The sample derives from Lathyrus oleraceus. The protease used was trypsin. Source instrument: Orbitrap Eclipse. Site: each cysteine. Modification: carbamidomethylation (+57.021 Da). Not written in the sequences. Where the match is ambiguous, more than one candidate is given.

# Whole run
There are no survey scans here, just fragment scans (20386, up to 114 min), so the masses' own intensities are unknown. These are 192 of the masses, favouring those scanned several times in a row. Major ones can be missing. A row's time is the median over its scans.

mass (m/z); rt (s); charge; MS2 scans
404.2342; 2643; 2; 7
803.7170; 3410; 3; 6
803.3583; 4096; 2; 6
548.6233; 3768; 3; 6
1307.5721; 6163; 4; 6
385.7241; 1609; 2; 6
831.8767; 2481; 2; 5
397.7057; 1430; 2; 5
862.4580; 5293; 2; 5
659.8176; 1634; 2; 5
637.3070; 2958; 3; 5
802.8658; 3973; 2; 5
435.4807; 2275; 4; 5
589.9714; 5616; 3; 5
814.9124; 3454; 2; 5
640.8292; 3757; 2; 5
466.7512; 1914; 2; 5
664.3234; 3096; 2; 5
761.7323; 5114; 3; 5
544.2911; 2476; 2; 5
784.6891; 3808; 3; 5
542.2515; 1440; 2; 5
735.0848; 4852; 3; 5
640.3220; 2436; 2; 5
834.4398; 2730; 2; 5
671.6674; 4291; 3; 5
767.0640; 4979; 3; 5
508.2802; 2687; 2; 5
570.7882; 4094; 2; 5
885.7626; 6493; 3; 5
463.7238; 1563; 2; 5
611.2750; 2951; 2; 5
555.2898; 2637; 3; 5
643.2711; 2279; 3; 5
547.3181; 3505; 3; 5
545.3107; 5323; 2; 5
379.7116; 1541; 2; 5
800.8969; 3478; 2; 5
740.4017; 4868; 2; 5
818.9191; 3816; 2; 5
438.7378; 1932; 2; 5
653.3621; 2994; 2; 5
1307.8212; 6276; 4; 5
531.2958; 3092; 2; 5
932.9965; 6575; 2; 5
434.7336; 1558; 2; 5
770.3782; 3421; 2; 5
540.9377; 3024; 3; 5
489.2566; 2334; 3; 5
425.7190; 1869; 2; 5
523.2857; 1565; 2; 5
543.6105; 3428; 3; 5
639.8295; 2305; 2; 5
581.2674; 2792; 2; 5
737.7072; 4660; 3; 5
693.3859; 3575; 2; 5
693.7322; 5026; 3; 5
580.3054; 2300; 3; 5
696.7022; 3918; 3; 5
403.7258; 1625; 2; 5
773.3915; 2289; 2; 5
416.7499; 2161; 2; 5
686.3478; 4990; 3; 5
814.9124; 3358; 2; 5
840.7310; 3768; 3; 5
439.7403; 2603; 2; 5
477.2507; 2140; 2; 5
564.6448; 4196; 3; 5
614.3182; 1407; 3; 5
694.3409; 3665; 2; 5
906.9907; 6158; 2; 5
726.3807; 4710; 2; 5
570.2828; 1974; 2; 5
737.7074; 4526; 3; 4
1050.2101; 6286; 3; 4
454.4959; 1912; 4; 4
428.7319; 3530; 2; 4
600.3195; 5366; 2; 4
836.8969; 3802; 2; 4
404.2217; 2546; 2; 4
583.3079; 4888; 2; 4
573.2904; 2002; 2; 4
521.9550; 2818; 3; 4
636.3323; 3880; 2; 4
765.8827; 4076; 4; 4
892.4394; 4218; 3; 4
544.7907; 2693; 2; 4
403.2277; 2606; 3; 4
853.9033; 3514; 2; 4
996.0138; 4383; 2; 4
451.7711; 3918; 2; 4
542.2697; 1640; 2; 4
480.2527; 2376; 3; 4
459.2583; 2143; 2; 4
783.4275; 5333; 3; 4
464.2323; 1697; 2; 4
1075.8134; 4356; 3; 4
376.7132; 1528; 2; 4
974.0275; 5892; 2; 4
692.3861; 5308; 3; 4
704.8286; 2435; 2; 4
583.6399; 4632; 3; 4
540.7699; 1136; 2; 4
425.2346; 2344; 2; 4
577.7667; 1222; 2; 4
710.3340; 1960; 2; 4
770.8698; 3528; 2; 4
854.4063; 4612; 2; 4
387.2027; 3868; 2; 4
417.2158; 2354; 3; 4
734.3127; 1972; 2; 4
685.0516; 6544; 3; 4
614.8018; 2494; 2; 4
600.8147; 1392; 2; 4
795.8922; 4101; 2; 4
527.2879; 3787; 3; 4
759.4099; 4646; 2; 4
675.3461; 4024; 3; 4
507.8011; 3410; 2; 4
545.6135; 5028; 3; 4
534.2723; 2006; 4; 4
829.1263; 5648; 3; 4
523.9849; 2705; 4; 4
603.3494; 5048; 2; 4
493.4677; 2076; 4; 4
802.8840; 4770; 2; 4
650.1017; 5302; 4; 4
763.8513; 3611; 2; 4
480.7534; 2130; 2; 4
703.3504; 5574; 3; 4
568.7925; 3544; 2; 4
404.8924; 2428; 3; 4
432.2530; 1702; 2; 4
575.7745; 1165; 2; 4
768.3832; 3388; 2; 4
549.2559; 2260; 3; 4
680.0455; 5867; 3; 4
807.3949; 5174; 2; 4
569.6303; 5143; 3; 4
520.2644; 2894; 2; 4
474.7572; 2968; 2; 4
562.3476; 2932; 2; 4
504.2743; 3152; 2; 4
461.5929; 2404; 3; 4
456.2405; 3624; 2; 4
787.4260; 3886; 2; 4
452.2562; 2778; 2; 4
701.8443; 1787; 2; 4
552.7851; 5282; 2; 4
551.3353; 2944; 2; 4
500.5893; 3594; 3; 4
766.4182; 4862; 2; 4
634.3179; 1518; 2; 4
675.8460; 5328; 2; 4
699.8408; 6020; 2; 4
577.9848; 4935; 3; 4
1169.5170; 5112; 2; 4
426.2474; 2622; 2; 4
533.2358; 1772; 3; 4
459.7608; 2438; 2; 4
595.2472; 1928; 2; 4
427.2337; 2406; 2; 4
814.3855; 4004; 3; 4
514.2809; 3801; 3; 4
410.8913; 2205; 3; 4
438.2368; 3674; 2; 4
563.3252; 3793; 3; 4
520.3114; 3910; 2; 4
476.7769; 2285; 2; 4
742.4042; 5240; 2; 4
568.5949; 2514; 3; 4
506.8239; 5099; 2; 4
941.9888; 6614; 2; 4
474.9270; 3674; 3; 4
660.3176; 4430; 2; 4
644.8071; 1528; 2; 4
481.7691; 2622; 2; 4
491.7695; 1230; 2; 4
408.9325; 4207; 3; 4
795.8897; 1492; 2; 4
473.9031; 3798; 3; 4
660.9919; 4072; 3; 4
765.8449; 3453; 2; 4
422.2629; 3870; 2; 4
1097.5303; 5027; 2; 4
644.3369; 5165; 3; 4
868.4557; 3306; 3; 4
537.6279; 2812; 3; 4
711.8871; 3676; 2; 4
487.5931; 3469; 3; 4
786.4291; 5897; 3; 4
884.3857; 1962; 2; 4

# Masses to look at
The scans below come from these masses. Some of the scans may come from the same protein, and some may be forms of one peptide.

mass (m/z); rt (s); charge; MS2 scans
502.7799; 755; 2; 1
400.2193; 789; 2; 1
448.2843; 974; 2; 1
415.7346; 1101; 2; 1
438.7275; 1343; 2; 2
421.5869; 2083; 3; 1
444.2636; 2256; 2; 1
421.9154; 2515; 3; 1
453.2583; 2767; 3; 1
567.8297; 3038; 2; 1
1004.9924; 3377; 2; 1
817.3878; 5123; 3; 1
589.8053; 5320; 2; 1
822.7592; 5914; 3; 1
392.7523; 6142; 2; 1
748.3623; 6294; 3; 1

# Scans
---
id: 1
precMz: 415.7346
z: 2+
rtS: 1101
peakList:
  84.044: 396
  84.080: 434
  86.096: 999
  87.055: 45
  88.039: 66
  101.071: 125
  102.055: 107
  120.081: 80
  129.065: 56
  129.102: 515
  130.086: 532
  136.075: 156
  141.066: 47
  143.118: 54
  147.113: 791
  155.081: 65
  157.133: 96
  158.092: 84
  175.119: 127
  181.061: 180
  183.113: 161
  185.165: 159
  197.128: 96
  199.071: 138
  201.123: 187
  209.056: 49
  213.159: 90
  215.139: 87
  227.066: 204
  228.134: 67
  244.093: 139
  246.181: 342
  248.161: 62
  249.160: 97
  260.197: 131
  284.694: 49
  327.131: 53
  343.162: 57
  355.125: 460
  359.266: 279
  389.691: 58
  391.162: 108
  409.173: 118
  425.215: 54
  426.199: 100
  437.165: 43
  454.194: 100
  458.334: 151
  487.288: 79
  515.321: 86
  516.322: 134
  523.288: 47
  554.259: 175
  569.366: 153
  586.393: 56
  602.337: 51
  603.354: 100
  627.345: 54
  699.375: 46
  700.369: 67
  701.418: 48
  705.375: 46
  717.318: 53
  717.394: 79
Top candidate: EDQVLVK - secure
Fragment ions: y1 147.113, y2 246.181, y3 359.266, y4 458.334, y5 586.393, y6 701.418, y1-H2O 129.102, y1-NH3 130.086, y5-NH3 569.366, b2-H2O 227.066, b3-H2O 355.125, b4-H2O 454.194, a1 102.055, internal VL-CO 185.165, internal VL 213.159, internal QV 228.134, internal DQ 244.093, internal DQV 343.162, immonium E-H2O 84.044, immonium K-NH3 84.080, immonium L/I 86.096, immonium D 88.039, immonium Q 101.071

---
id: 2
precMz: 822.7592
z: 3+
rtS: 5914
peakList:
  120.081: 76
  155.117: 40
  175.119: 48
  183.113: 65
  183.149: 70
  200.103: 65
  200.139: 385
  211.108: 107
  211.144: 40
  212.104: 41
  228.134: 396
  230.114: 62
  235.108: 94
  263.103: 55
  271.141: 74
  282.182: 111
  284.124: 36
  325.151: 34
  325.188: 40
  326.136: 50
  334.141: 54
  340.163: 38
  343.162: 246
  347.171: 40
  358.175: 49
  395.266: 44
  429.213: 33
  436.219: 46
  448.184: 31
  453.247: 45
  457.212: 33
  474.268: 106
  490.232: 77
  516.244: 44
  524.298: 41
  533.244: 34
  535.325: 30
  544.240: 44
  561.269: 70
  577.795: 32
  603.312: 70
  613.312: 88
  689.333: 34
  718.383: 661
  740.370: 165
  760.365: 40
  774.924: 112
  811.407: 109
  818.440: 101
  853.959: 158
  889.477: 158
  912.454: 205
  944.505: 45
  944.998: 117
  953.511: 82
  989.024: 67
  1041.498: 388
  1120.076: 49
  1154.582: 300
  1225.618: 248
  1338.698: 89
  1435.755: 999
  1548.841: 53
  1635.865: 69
Top candidate: NLDFAQAASLPLAIETAHEGLER - secure
Fragment ions: y1 175.119, y4 474.268, y5 603.312, y6 740.370, y7 811.407, y8 912.454, y9 1041.498, y10 1154.582, y10 2+ 577.795, y11 1225.618, y11 2+ 613.312, y12 1338.698, y13 1435.755, y13 2+ 718.383, y14 1548.841, y14 2+ 774.924, y15 1635.865, y15 2+ 818.440, y16 2+ 853.959, y17 2+ 889.477, y18 2+ 953.511, y19 2+ 989.024, y21 2+ 1120.076, b2 228.134, b3 343.162, b4 490.232, b5 561.269, b6 689.333, b7 760.365, y18-H2O 2+ 944.505, y18-NH3 2+ 944.998, b2-NH3 211.108, b3-H2O 325.151, b3-NH3 326.136, b5-NH3 544.240, a2 200.139, internal LP-CO 183.149, internal AQ 200.103, internal LP 211.144, internal AAS-H2O 212.104, internal AAS 230.114, internal DF-CO 235.108, internal DF 263.103, internal AQA 271.141, internal PLA 282.182, internal DFA 334.141, internal FAQ 347.171, internal QAAS 358.175, internal LPLA 395.266, immonium F 120.081

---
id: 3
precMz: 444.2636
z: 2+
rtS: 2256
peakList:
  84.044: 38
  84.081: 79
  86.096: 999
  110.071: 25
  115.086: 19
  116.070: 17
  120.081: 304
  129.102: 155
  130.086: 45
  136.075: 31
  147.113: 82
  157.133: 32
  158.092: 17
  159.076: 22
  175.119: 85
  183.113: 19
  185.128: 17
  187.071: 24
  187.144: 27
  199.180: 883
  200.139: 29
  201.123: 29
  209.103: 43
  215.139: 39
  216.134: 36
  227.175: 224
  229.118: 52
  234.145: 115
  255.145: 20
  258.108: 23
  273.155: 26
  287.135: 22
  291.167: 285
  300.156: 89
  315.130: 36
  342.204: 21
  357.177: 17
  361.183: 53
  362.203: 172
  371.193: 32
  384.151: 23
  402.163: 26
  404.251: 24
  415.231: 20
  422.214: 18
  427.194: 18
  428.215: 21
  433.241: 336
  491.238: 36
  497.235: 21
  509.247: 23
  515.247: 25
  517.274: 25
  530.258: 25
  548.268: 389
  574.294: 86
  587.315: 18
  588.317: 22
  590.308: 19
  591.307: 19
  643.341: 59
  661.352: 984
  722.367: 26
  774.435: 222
Top candidate: LLLDAAGSK - secure
Fragment ions: y1 147.113, y2 234.145, y3 291.167, y4 362.203, y5 433.241, y6 548.268, y7 661.352, y8 774.435, b2 227.175, y1-H2O 129.102, y1-NH3 130.086, y2-H2O 216.134, y3-H2O 273.155, y5-H2O 415.231, y6-H2O 530.258, y7-H2O 643.341, a2 199.180, internal DA-CO 159.076, internal DA 187.071, internal LD-CO 201.123, internal LD 229.118, internal DAA 258.108, internal AAGS 287.135, internal LDA 300.156, internal DAAG 315.130, internal LLD 342.204, internal LDAA 371.193, immonium K-NH3 84.081, immonium L/I 86.096

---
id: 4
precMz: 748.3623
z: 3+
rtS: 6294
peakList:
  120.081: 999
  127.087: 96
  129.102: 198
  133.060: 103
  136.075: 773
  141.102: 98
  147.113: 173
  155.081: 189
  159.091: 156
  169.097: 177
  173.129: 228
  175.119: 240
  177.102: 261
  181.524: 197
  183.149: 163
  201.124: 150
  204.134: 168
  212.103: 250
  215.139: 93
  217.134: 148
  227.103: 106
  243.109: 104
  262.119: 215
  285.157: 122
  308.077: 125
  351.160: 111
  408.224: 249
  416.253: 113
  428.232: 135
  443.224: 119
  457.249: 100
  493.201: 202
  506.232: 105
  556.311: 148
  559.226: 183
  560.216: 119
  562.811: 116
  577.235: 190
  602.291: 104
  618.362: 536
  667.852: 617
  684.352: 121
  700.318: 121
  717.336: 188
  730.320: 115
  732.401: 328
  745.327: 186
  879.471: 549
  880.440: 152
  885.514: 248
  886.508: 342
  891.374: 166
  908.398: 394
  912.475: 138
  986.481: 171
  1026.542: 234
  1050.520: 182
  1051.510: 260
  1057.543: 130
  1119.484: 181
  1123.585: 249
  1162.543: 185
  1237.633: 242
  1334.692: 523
Top candidate: no peptide assigned
Several fragments fit a peptide of similar m/z: GFGGSGNPAYPGGPFFNPLGFGK (3+), giving y1 147.113, y2 204.134, b3 262.119, y4 408.224, b7 577.235, y6 618.362, y7 732.401, b9 745.327, y8 879.471, y9 1026.542, b13 1119.484, y12 1237.633, y13 1334.692

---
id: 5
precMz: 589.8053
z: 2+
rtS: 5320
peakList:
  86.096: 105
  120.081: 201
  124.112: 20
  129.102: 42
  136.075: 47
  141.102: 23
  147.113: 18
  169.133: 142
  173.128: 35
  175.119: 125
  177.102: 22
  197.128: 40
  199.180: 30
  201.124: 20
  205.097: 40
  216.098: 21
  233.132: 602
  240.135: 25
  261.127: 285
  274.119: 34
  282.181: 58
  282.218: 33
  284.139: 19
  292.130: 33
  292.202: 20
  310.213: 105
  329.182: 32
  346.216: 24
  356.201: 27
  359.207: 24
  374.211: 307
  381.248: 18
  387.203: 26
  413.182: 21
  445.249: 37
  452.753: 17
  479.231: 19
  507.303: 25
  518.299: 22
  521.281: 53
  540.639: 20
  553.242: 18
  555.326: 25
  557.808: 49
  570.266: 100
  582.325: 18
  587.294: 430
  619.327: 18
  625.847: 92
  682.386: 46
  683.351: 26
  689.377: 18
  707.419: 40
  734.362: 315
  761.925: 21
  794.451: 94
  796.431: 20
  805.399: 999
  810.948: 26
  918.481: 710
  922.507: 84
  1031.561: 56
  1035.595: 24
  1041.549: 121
Top candidate: M[Oxidation]LIAFPWER - secure
Fragment ions: y1 175.119, y4 587.294, y5 734.362, y6 805.399, y7 918.481, y8 1031.561, b2 261.127, b3 374.211, b4 445.249, y4-NH3 570.266, b2-CH4SO 197.128, b3-CH4SO 310.213, b3-H2O 356.201, b4-CH4SO 381.248, a2 233.132, a3 346.216, precursor-CH4SO 2+ 557.808, internal PW 284.139, internal PWE 413.182, immonium L/I 86.096, immonium F 120.081
Likely interfering peptide: FGSIISGALQSSLFGKR (3+), giving b2 205.097, b3 292.130, y4 507.303, b5 518.299, y6 707.419, y7 794.451, y8 922.507, y9 1035.595

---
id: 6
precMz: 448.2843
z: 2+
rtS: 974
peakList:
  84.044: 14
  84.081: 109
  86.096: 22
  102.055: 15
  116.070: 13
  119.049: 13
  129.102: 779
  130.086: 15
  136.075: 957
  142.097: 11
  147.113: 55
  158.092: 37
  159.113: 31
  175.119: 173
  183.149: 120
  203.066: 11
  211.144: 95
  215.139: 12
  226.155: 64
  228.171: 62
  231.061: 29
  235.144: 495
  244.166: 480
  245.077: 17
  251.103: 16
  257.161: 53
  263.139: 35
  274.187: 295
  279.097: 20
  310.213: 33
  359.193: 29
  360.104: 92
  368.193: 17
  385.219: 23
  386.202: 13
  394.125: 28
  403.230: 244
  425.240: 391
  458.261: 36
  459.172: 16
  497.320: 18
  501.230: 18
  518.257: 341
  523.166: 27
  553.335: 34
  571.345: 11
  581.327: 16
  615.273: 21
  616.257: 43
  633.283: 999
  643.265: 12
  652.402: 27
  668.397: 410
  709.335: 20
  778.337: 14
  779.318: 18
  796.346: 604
Top candidate: VKPIVDPK - secure
Fragment ions: y1 147.113, y2 244.166, y3 359.193, y4 458.261, y5 571.345, y6 668.397, b2 228.171, b6 652.402, y1-H2O 129.102, y1-NH3 130.086, y2-H2O 226.155, y5-H2O 553.335, b2-NH3 211.144, immonium K-NH3 84.081, immonium L/I 86.096
Likely interfering peptide: VYDDEVR (2+), giving y1 175.119, b2 263.139, y2 274.187, y3 403.230, y4 518.257, y5 633.283, y6 796.346

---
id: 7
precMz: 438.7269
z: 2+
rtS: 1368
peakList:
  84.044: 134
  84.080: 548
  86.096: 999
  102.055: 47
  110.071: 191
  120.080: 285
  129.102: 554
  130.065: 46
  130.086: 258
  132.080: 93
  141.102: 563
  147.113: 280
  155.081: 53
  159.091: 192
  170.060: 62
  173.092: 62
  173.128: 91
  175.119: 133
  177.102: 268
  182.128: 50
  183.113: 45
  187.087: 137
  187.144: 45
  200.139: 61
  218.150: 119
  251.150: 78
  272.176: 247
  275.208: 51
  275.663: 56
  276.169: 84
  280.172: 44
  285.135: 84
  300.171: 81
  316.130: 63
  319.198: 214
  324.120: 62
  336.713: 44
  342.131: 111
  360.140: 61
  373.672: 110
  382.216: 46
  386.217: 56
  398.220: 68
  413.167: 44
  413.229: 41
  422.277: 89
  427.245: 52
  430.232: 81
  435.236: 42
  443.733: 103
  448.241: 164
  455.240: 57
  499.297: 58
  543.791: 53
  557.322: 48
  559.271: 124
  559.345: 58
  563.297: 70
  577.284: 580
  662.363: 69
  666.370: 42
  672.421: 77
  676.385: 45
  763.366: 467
Top candidate: LWEETAK - secure
Fragment ions: y1 147.113, y2 218.150, y3 319.198, y4 448.241, y5 577.284, y6 763.366, b2 300.171, y1-H2O 129.102, y1-NH3 130.086, y2-H2O 200.139, y4-H2O 430.232, y5-H2O 559.271, y6-NH3 2+ 373.672, a2 272.176, internal TA-H2O 155.081, internal TA 173.092, internal WE 316.130, internal EET-H2O 342.131, internal EET 360.140, immonium E-H2O 84.044, immonium K-NH3 84.080, immonium L/I 86.096, immonium E 102.055, immonium W 159.091

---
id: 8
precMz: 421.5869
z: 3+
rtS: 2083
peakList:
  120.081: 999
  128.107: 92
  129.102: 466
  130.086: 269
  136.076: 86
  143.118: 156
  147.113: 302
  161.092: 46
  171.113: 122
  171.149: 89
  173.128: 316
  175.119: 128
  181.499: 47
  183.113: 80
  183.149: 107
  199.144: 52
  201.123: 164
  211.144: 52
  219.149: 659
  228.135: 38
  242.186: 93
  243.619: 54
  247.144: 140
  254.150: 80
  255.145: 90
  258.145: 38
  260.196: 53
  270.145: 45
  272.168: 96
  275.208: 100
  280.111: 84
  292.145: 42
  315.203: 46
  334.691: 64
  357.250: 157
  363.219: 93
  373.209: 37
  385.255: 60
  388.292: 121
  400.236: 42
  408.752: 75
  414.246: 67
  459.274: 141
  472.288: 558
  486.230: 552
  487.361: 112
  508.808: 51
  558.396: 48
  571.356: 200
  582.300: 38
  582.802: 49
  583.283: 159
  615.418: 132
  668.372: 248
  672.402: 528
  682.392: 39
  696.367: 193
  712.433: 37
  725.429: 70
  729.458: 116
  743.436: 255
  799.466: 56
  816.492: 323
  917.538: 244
Top candidate: FVVTSNGAVLKK - secure
Fragment ions: y1 147.113, y2 275.208, y3 388.292, y4 487.361, y5 558.396, y6 615.418, y7 729.458, y8 816.492, y8 2+ 408.752, y9 917.538, y9 2+ 459.274, y10 2+ 508.808, b2 247.144, y1-H2O 129.102, y1-NH3 130.086, y7-NH3 712.433, y8-NH3 799.466, y8-NH3 2+ 400.236, a2 219.149, internal GAV 228.135, immonium F 120.081

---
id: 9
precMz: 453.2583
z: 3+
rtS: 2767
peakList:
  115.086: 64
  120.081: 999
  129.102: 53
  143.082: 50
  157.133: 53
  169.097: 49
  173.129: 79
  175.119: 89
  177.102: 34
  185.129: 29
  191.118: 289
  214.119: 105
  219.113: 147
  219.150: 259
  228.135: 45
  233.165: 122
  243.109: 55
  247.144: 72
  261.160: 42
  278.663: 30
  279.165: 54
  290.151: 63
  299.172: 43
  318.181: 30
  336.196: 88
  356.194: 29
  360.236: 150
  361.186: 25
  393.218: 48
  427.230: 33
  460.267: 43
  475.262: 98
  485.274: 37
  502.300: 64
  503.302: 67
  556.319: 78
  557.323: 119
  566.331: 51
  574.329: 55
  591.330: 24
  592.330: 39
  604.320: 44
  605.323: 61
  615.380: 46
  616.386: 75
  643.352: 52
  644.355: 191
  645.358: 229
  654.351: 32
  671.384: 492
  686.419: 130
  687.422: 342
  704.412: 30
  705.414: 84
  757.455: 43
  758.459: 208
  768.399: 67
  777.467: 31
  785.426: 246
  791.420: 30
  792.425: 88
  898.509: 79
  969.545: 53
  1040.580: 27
Top candidate: VFAAALNPVDGKR - secure
Fragment ions: y1 175.119, y3 360.236, y4 475.262, y5 574.329, y6 671.384, y6 2+ 336.196, y7 785.426, y7 2+ 393.218, y8 898.509, y9 969.545, y9 2+ 485.274, y10 1040.580, y11 2+ 556.319, b2 247.144, b3 318.181, b12 2+ 592.330, y5-H2O 2+ 278.663, y6-NH3 654.351, y7-NH3 768.399, a2 219.150, internal AA-CO 115.086, internal AA 143.082, internal AL-CO 157.133, internal AL 185.129, internal FA-CO 191.118, internal AAA 214.119, internal FA 219.113, internal LN 228.135, internal FAA 290.151, internal ALN 299.172, internal FAAA 361.186, immonium F 120.081

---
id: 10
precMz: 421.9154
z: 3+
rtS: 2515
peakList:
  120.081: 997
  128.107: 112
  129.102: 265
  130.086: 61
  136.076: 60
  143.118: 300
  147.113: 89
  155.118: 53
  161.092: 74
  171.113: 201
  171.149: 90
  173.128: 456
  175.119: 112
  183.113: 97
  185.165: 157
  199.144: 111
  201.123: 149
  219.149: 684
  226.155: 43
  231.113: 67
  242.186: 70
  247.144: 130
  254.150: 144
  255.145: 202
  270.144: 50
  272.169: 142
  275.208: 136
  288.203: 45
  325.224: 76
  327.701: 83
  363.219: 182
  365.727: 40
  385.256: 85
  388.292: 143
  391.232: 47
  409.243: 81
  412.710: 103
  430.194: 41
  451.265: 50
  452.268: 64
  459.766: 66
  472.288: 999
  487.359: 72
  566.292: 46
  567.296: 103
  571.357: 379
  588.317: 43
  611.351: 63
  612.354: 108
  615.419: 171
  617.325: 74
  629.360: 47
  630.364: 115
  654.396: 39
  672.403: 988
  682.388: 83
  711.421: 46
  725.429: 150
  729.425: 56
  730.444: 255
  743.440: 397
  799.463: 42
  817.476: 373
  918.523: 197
Compared with scan 8, this peptide measures about 0.99 Da heavier. Recurring here: that scan's b2, y1, y2, y3, y4 and y6. Shifted by that mass, divided by the ion's charge: scan 8's y7 to 730.444, y8 to 817.476, y8 2+ to 409.243, y9 to 918.523, y9 2+ to 459.766.
Top candidate: FVVTSN[Deamidated]GAVLKK - secure
Fragment ions: y1 147.113, y2 275.208, y3 388.292, y4 487.359, y6 615.419, y7 730.444, y7 2+ 365.727, y8 817.476, y8 2+ 409.243, y9 918.523, y9 2+ 459.766, b2 247.144, y1-H2O 129.102, y1-NH3 130.086, y8-H2O 799.463, a2 219.149, immonium F 120.081

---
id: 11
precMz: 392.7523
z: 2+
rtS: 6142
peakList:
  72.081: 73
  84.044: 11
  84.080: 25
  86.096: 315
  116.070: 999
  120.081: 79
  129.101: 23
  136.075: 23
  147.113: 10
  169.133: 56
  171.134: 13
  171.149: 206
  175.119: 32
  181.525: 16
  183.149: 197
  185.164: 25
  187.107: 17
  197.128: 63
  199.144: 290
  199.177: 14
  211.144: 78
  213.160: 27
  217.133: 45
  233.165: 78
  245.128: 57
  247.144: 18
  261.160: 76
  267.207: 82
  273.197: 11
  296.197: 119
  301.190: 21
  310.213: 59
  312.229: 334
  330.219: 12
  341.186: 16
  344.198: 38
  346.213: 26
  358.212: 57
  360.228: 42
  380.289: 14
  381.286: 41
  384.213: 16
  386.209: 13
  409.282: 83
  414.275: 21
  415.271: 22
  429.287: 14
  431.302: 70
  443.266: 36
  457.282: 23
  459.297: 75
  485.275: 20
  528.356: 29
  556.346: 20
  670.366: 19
Top candidate: VVIFPIP - probable
Fragment ions: y1 116.070, b2 199.144, b3 312.229, b4 459.297, b5 556.346, y2-H2O 211.144, a2 171.149, a4 431.302, a5 528.356, internal VI-CO 185.164, internal VI 213.160, internal FP-CO 217.133, internal IF-CO 233.165, internal FP 245.128, internal IF 261.160, internal IFP 358.212, internal VIF 360.228, internal VIFP 457.282, immonium V 72.081, immonium L/I 86.096, immonium F 120.081

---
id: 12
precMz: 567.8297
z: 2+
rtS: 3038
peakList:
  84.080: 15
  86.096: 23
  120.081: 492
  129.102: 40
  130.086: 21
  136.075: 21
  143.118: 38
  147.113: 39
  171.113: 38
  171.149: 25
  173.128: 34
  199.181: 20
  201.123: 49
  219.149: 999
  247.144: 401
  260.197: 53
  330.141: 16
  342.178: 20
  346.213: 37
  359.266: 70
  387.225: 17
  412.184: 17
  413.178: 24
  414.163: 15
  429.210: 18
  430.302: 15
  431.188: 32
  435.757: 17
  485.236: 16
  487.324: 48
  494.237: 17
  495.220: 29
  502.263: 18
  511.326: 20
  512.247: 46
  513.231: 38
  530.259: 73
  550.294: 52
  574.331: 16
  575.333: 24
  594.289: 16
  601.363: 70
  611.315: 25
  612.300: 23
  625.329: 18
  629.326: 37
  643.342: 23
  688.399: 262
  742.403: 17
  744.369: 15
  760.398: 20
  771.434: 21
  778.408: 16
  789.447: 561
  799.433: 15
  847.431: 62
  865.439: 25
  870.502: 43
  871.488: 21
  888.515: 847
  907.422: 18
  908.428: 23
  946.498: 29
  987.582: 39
Against scan 8, this peptide measures about 128.09 Da lighter. The peaks in common include scan 8's b2 and y1. Shifted by that mass: that scan's y3 to 260.197 (y2 here), y4 to 359.266 (y3 here), y5 to 430.302 (y4 here), y6 to 487.324 (y5 here), y7 to 601.363 (y6 here).
Top candidate: FVVTSNGAVLK - secure
Fragment ions: y1 147.113, y2 260.197, y3 359.266, y4 430.302, y5 487.324, y6 601.363, y7 688.399, y8 789.447, y9 888.515, y10 987.582, b2 247.144, b3 346.213, y1-H2O 129.102, y1-NH3 130.086, y8-H2O 771.434, y9-H2O 870.502, y9-NH3 871.488, y9-H2O 2+ 435.757, a2 219.149, internal AV-CO 143.118, internal AV 171.113, internal VT-CO 173.128, internal VT 201.123, internal SNGA 330.141, internal NGAV 342.178, internal VVTS 387.225, immonium K-NH3 84.080, immonium L/I 86.096, immonium F 120.081

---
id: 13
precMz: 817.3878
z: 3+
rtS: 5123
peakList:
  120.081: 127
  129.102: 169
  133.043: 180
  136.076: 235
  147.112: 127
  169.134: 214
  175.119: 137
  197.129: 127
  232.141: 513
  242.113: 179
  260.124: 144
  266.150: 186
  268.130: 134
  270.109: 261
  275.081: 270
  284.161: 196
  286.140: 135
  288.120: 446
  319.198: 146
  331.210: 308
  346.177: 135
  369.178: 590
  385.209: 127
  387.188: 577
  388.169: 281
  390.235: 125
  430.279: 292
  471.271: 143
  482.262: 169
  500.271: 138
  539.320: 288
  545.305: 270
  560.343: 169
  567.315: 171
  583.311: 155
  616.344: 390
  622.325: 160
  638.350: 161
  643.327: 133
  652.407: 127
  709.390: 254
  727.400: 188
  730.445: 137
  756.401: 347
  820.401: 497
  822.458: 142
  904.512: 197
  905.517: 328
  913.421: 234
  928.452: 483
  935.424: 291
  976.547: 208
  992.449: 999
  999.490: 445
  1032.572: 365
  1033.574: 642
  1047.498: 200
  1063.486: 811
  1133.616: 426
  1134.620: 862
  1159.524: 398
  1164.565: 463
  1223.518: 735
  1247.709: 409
Top candidate: TSPVSIAAICNLCAGDGM[Oxidation]ADVVGR - secure
Fragment ions: y1 175.119, y2 232.141, y3 331.210, y4 430.279, y5 545.305, y6 616.344, y8 820.401, y9 935.424, y10 992.449, y11 1063.486, y12 1223.518, b3 286.140, b4 385.209, b8 727.400, y8-CH4SO 756.401, y10-CH4SO 928.452, y11-CH4SO 999.490, y12-CH4SO 1159.524, b3-H2O 268.130, b6-H2O 567.315, b7-H2O 638.350, b8-H2O 709.390, internal SPV-H2O 266.150, internal SPV 284.161, internal ICN 388.169, internal PVSIAA 539.320, immonium C(cam) 133.043

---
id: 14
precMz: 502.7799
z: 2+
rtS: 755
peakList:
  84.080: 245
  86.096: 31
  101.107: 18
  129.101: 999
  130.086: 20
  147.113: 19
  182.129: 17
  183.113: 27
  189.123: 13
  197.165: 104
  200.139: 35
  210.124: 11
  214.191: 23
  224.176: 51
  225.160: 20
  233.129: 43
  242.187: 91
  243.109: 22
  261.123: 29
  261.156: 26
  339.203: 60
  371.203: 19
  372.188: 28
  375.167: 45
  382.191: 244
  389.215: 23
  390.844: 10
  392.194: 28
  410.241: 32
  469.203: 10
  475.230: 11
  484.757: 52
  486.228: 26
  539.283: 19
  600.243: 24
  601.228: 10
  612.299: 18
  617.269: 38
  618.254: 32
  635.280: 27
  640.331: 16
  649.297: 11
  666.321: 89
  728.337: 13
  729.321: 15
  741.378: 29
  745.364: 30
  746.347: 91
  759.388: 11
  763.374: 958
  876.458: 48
Top candidate: KIPYNQNK - secure
Fragment ions: y1 147.113, y2 261.156, y3 389.215, y5 666.321, y6 763.374, y6 2+ 382.191, y7 876.458, b2 242.187, y1-H2O 129.101, y1-NH3 130.086, y3-H2O 371.203, y3-NH3 372.188, y4-NH3 486.228, y5-NH3 649.297, y6-NH3 746.347, b2-H2O 224.176, b2-NH3 225.160, a1 101.107, a2 214.191, internal PY-CO 233.129, internal NQ 243.109, internal PY 261.123, internal PYN 375.167, internal PYNQN 617.269, immonium K-NH3 84.080, immonium L/I 86.096

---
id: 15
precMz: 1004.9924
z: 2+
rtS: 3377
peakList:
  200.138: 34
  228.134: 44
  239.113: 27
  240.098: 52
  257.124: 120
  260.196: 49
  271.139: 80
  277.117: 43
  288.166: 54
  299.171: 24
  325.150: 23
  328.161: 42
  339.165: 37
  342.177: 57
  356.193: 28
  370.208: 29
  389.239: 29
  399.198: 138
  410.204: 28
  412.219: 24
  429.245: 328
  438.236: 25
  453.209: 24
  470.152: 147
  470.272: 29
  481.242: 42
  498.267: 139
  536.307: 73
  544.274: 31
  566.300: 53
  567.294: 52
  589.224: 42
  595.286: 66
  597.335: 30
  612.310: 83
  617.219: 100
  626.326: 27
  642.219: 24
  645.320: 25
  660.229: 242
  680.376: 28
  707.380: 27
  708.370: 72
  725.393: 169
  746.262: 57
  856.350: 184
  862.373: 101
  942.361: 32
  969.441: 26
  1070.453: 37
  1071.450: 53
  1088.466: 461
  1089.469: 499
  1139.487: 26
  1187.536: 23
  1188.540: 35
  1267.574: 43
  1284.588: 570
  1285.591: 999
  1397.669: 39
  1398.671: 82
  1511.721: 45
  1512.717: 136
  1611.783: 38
Top candidate: AAQQVNIPVPEGCTDPNAK - secure
Fragment ions: y4 429.245, y5 544.274, y6 645.320, y8 862.373, y10 1088.466, y11 1187.536, y12 1284.588, y13 1397.669, y14 1511.721, b3 271.139, b4 399.198, b5 498.267, b6 612.310, b7 725.393, y2-H2O 200.138, y4-NH3 412.219, y10-H2O 1070.453, y10-NH3 1071.450, b5-NH3 481.242, b6-NH3 595.286, b7-H2O 707.380, b7-NH3 708.370, a5 470.272, internal QV 228.134, internal QQ 257.124, internal AQQ 328.161, internal QVN 342.177, internal QQV 356.193, internal PEGCTD 660.229, y10 13C 1089.469

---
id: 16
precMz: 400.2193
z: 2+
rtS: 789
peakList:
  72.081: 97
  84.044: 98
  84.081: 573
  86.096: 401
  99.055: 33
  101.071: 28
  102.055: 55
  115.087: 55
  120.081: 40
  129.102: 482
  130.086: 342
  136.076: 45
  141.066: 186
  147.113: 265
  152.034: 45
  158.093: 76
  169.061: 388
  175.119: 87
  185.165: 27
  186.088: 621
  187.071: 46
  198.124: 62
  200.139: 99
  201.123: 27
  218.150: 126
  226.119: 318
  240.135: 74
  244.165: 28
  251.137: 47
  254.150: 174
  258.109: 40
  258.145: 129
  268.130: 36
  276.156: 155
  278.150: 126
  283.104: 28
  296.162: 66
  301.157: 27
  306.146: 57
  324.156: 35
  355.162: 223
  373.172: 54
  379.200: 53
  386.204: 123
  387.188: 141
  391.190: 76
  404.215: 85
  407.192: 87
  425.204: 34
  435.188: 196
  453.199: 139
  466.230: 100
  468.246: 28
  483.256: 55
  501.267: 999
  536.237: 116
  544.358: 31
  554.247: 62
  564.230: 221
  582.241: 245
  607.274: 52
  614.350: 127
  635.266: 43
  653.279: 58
Top candidate: ANIPQEK - secure
Fragment ions: y1 147.113, y2 276.156, y3 404.215, y4 501.267, y4 2+ 251.137, y5 614.350, b2 186.088, y1-H2O 129.102, y1-NH3 130.086, y2-H2O 258.145, y3-H2O 386.204, y3-NH3 387.188, y4-H2O 483.256, b2-NH3 169.061, b4-NH3 379.200, a2 158.093, internal PQ-CO 198.124, internal PQ 226.119, internal QE 258.109, internal PQE 355.162, internal IPQE 468.246, immonium E-H2O 84.044, immonium K-NH3 84.081, immonium L/I 86.096, immonium Q 101.071, immonium E 102.055

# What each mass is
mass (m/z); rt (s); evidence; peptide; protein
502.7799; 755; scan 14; KIPYNQNK; Uncharacterized protein (A0A9D4WXW1)
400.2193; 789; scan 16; ANIPQEK; Peptidase S49 domain-containing protein (A0A9D4YPC1)
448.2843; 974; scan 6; VKPIVDPK; Enoyl reductase (ER) domain-containing protein (A0A9D4XEI3)
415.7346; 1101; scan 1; EDQVLVK; Enoyl reductase (ER) domain-containing protein (A0A9D4XEI3)
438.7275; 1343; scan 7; LWEETAK; Uncharacterized protein (A0A9D4WXW1)
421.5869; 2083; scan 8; FVVTSNGAVLKK; Enoyl reductase (ER) domain-containing protein (A0A9D4XEI3)
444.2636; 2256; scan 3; LLLDAAGSK; GST N-terminal domain-containing protein (A0A9D5B978)
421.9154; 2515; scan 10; FVVTSN[Deamidated]GAVLKK; Enoyl reductase (ER) domain-containing protein (A0A9D4XEI3)
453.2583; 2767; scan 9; VFAAALNPVDGKR; Enoyl reductase (ER) domain-containing protein (A0A9D4XEI3)
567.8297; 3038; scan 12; FVVTSNGAVLK; Enoyl reductase (ER) domain-containing protein (A0A9D4XEI3)
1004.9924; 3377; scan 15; AAQQVNIPVPEGCTDPNAK; Ribulose bisphosphate carboxylase/oxygenase activase, chloroplastic (A0A9D4Y8Q1)
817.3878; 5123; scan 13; TSPVSIAAICNLCAGDGM[Oxidation]ADVVGR; Uncharacterized protein (A0A9D4WXW1)
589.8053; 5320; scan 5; M[Oxidation]LIAFPWER; Peptidase S49 domain-containing protein (A0A9D4YPC1)
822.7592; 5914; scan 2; NLDFAQAASLPLAIETAHEGLER; Enoyl reductase (ER) domain-containing protein (A0A9D4XEI3)
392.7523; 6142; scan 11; VVIFPIP; Enoyl reductase (ER) domain-containing protein (A0A9D4XEI3)
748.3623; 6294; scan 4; no label; -

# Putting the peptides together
- Scans 1, 2, 6, 8, 9, 10, 11 and 12: 7 peptides of Enoyl reductase (ER) domain-containing protein (KIW84_043701, A0A9D4XEI3). These scans cover residues 107-126, 201-223, 330-341, 351-358 and 382-388 of its 388 residues.
- Scans 5 and 16: 2 peptides of Peptidase S49 domain-containing protein (KIW84_010733, A0A9D4YPC1). These scans cover residues 117-125 and 597-603 of its 680 residues.
- Scans 7, 13 and 14: 3 peptides of Uncharacterized protein (KIW84_054443, A0A9D4WXW1). These scans cover residues 95-101, 197-220 and 226-233 of its 309 residues.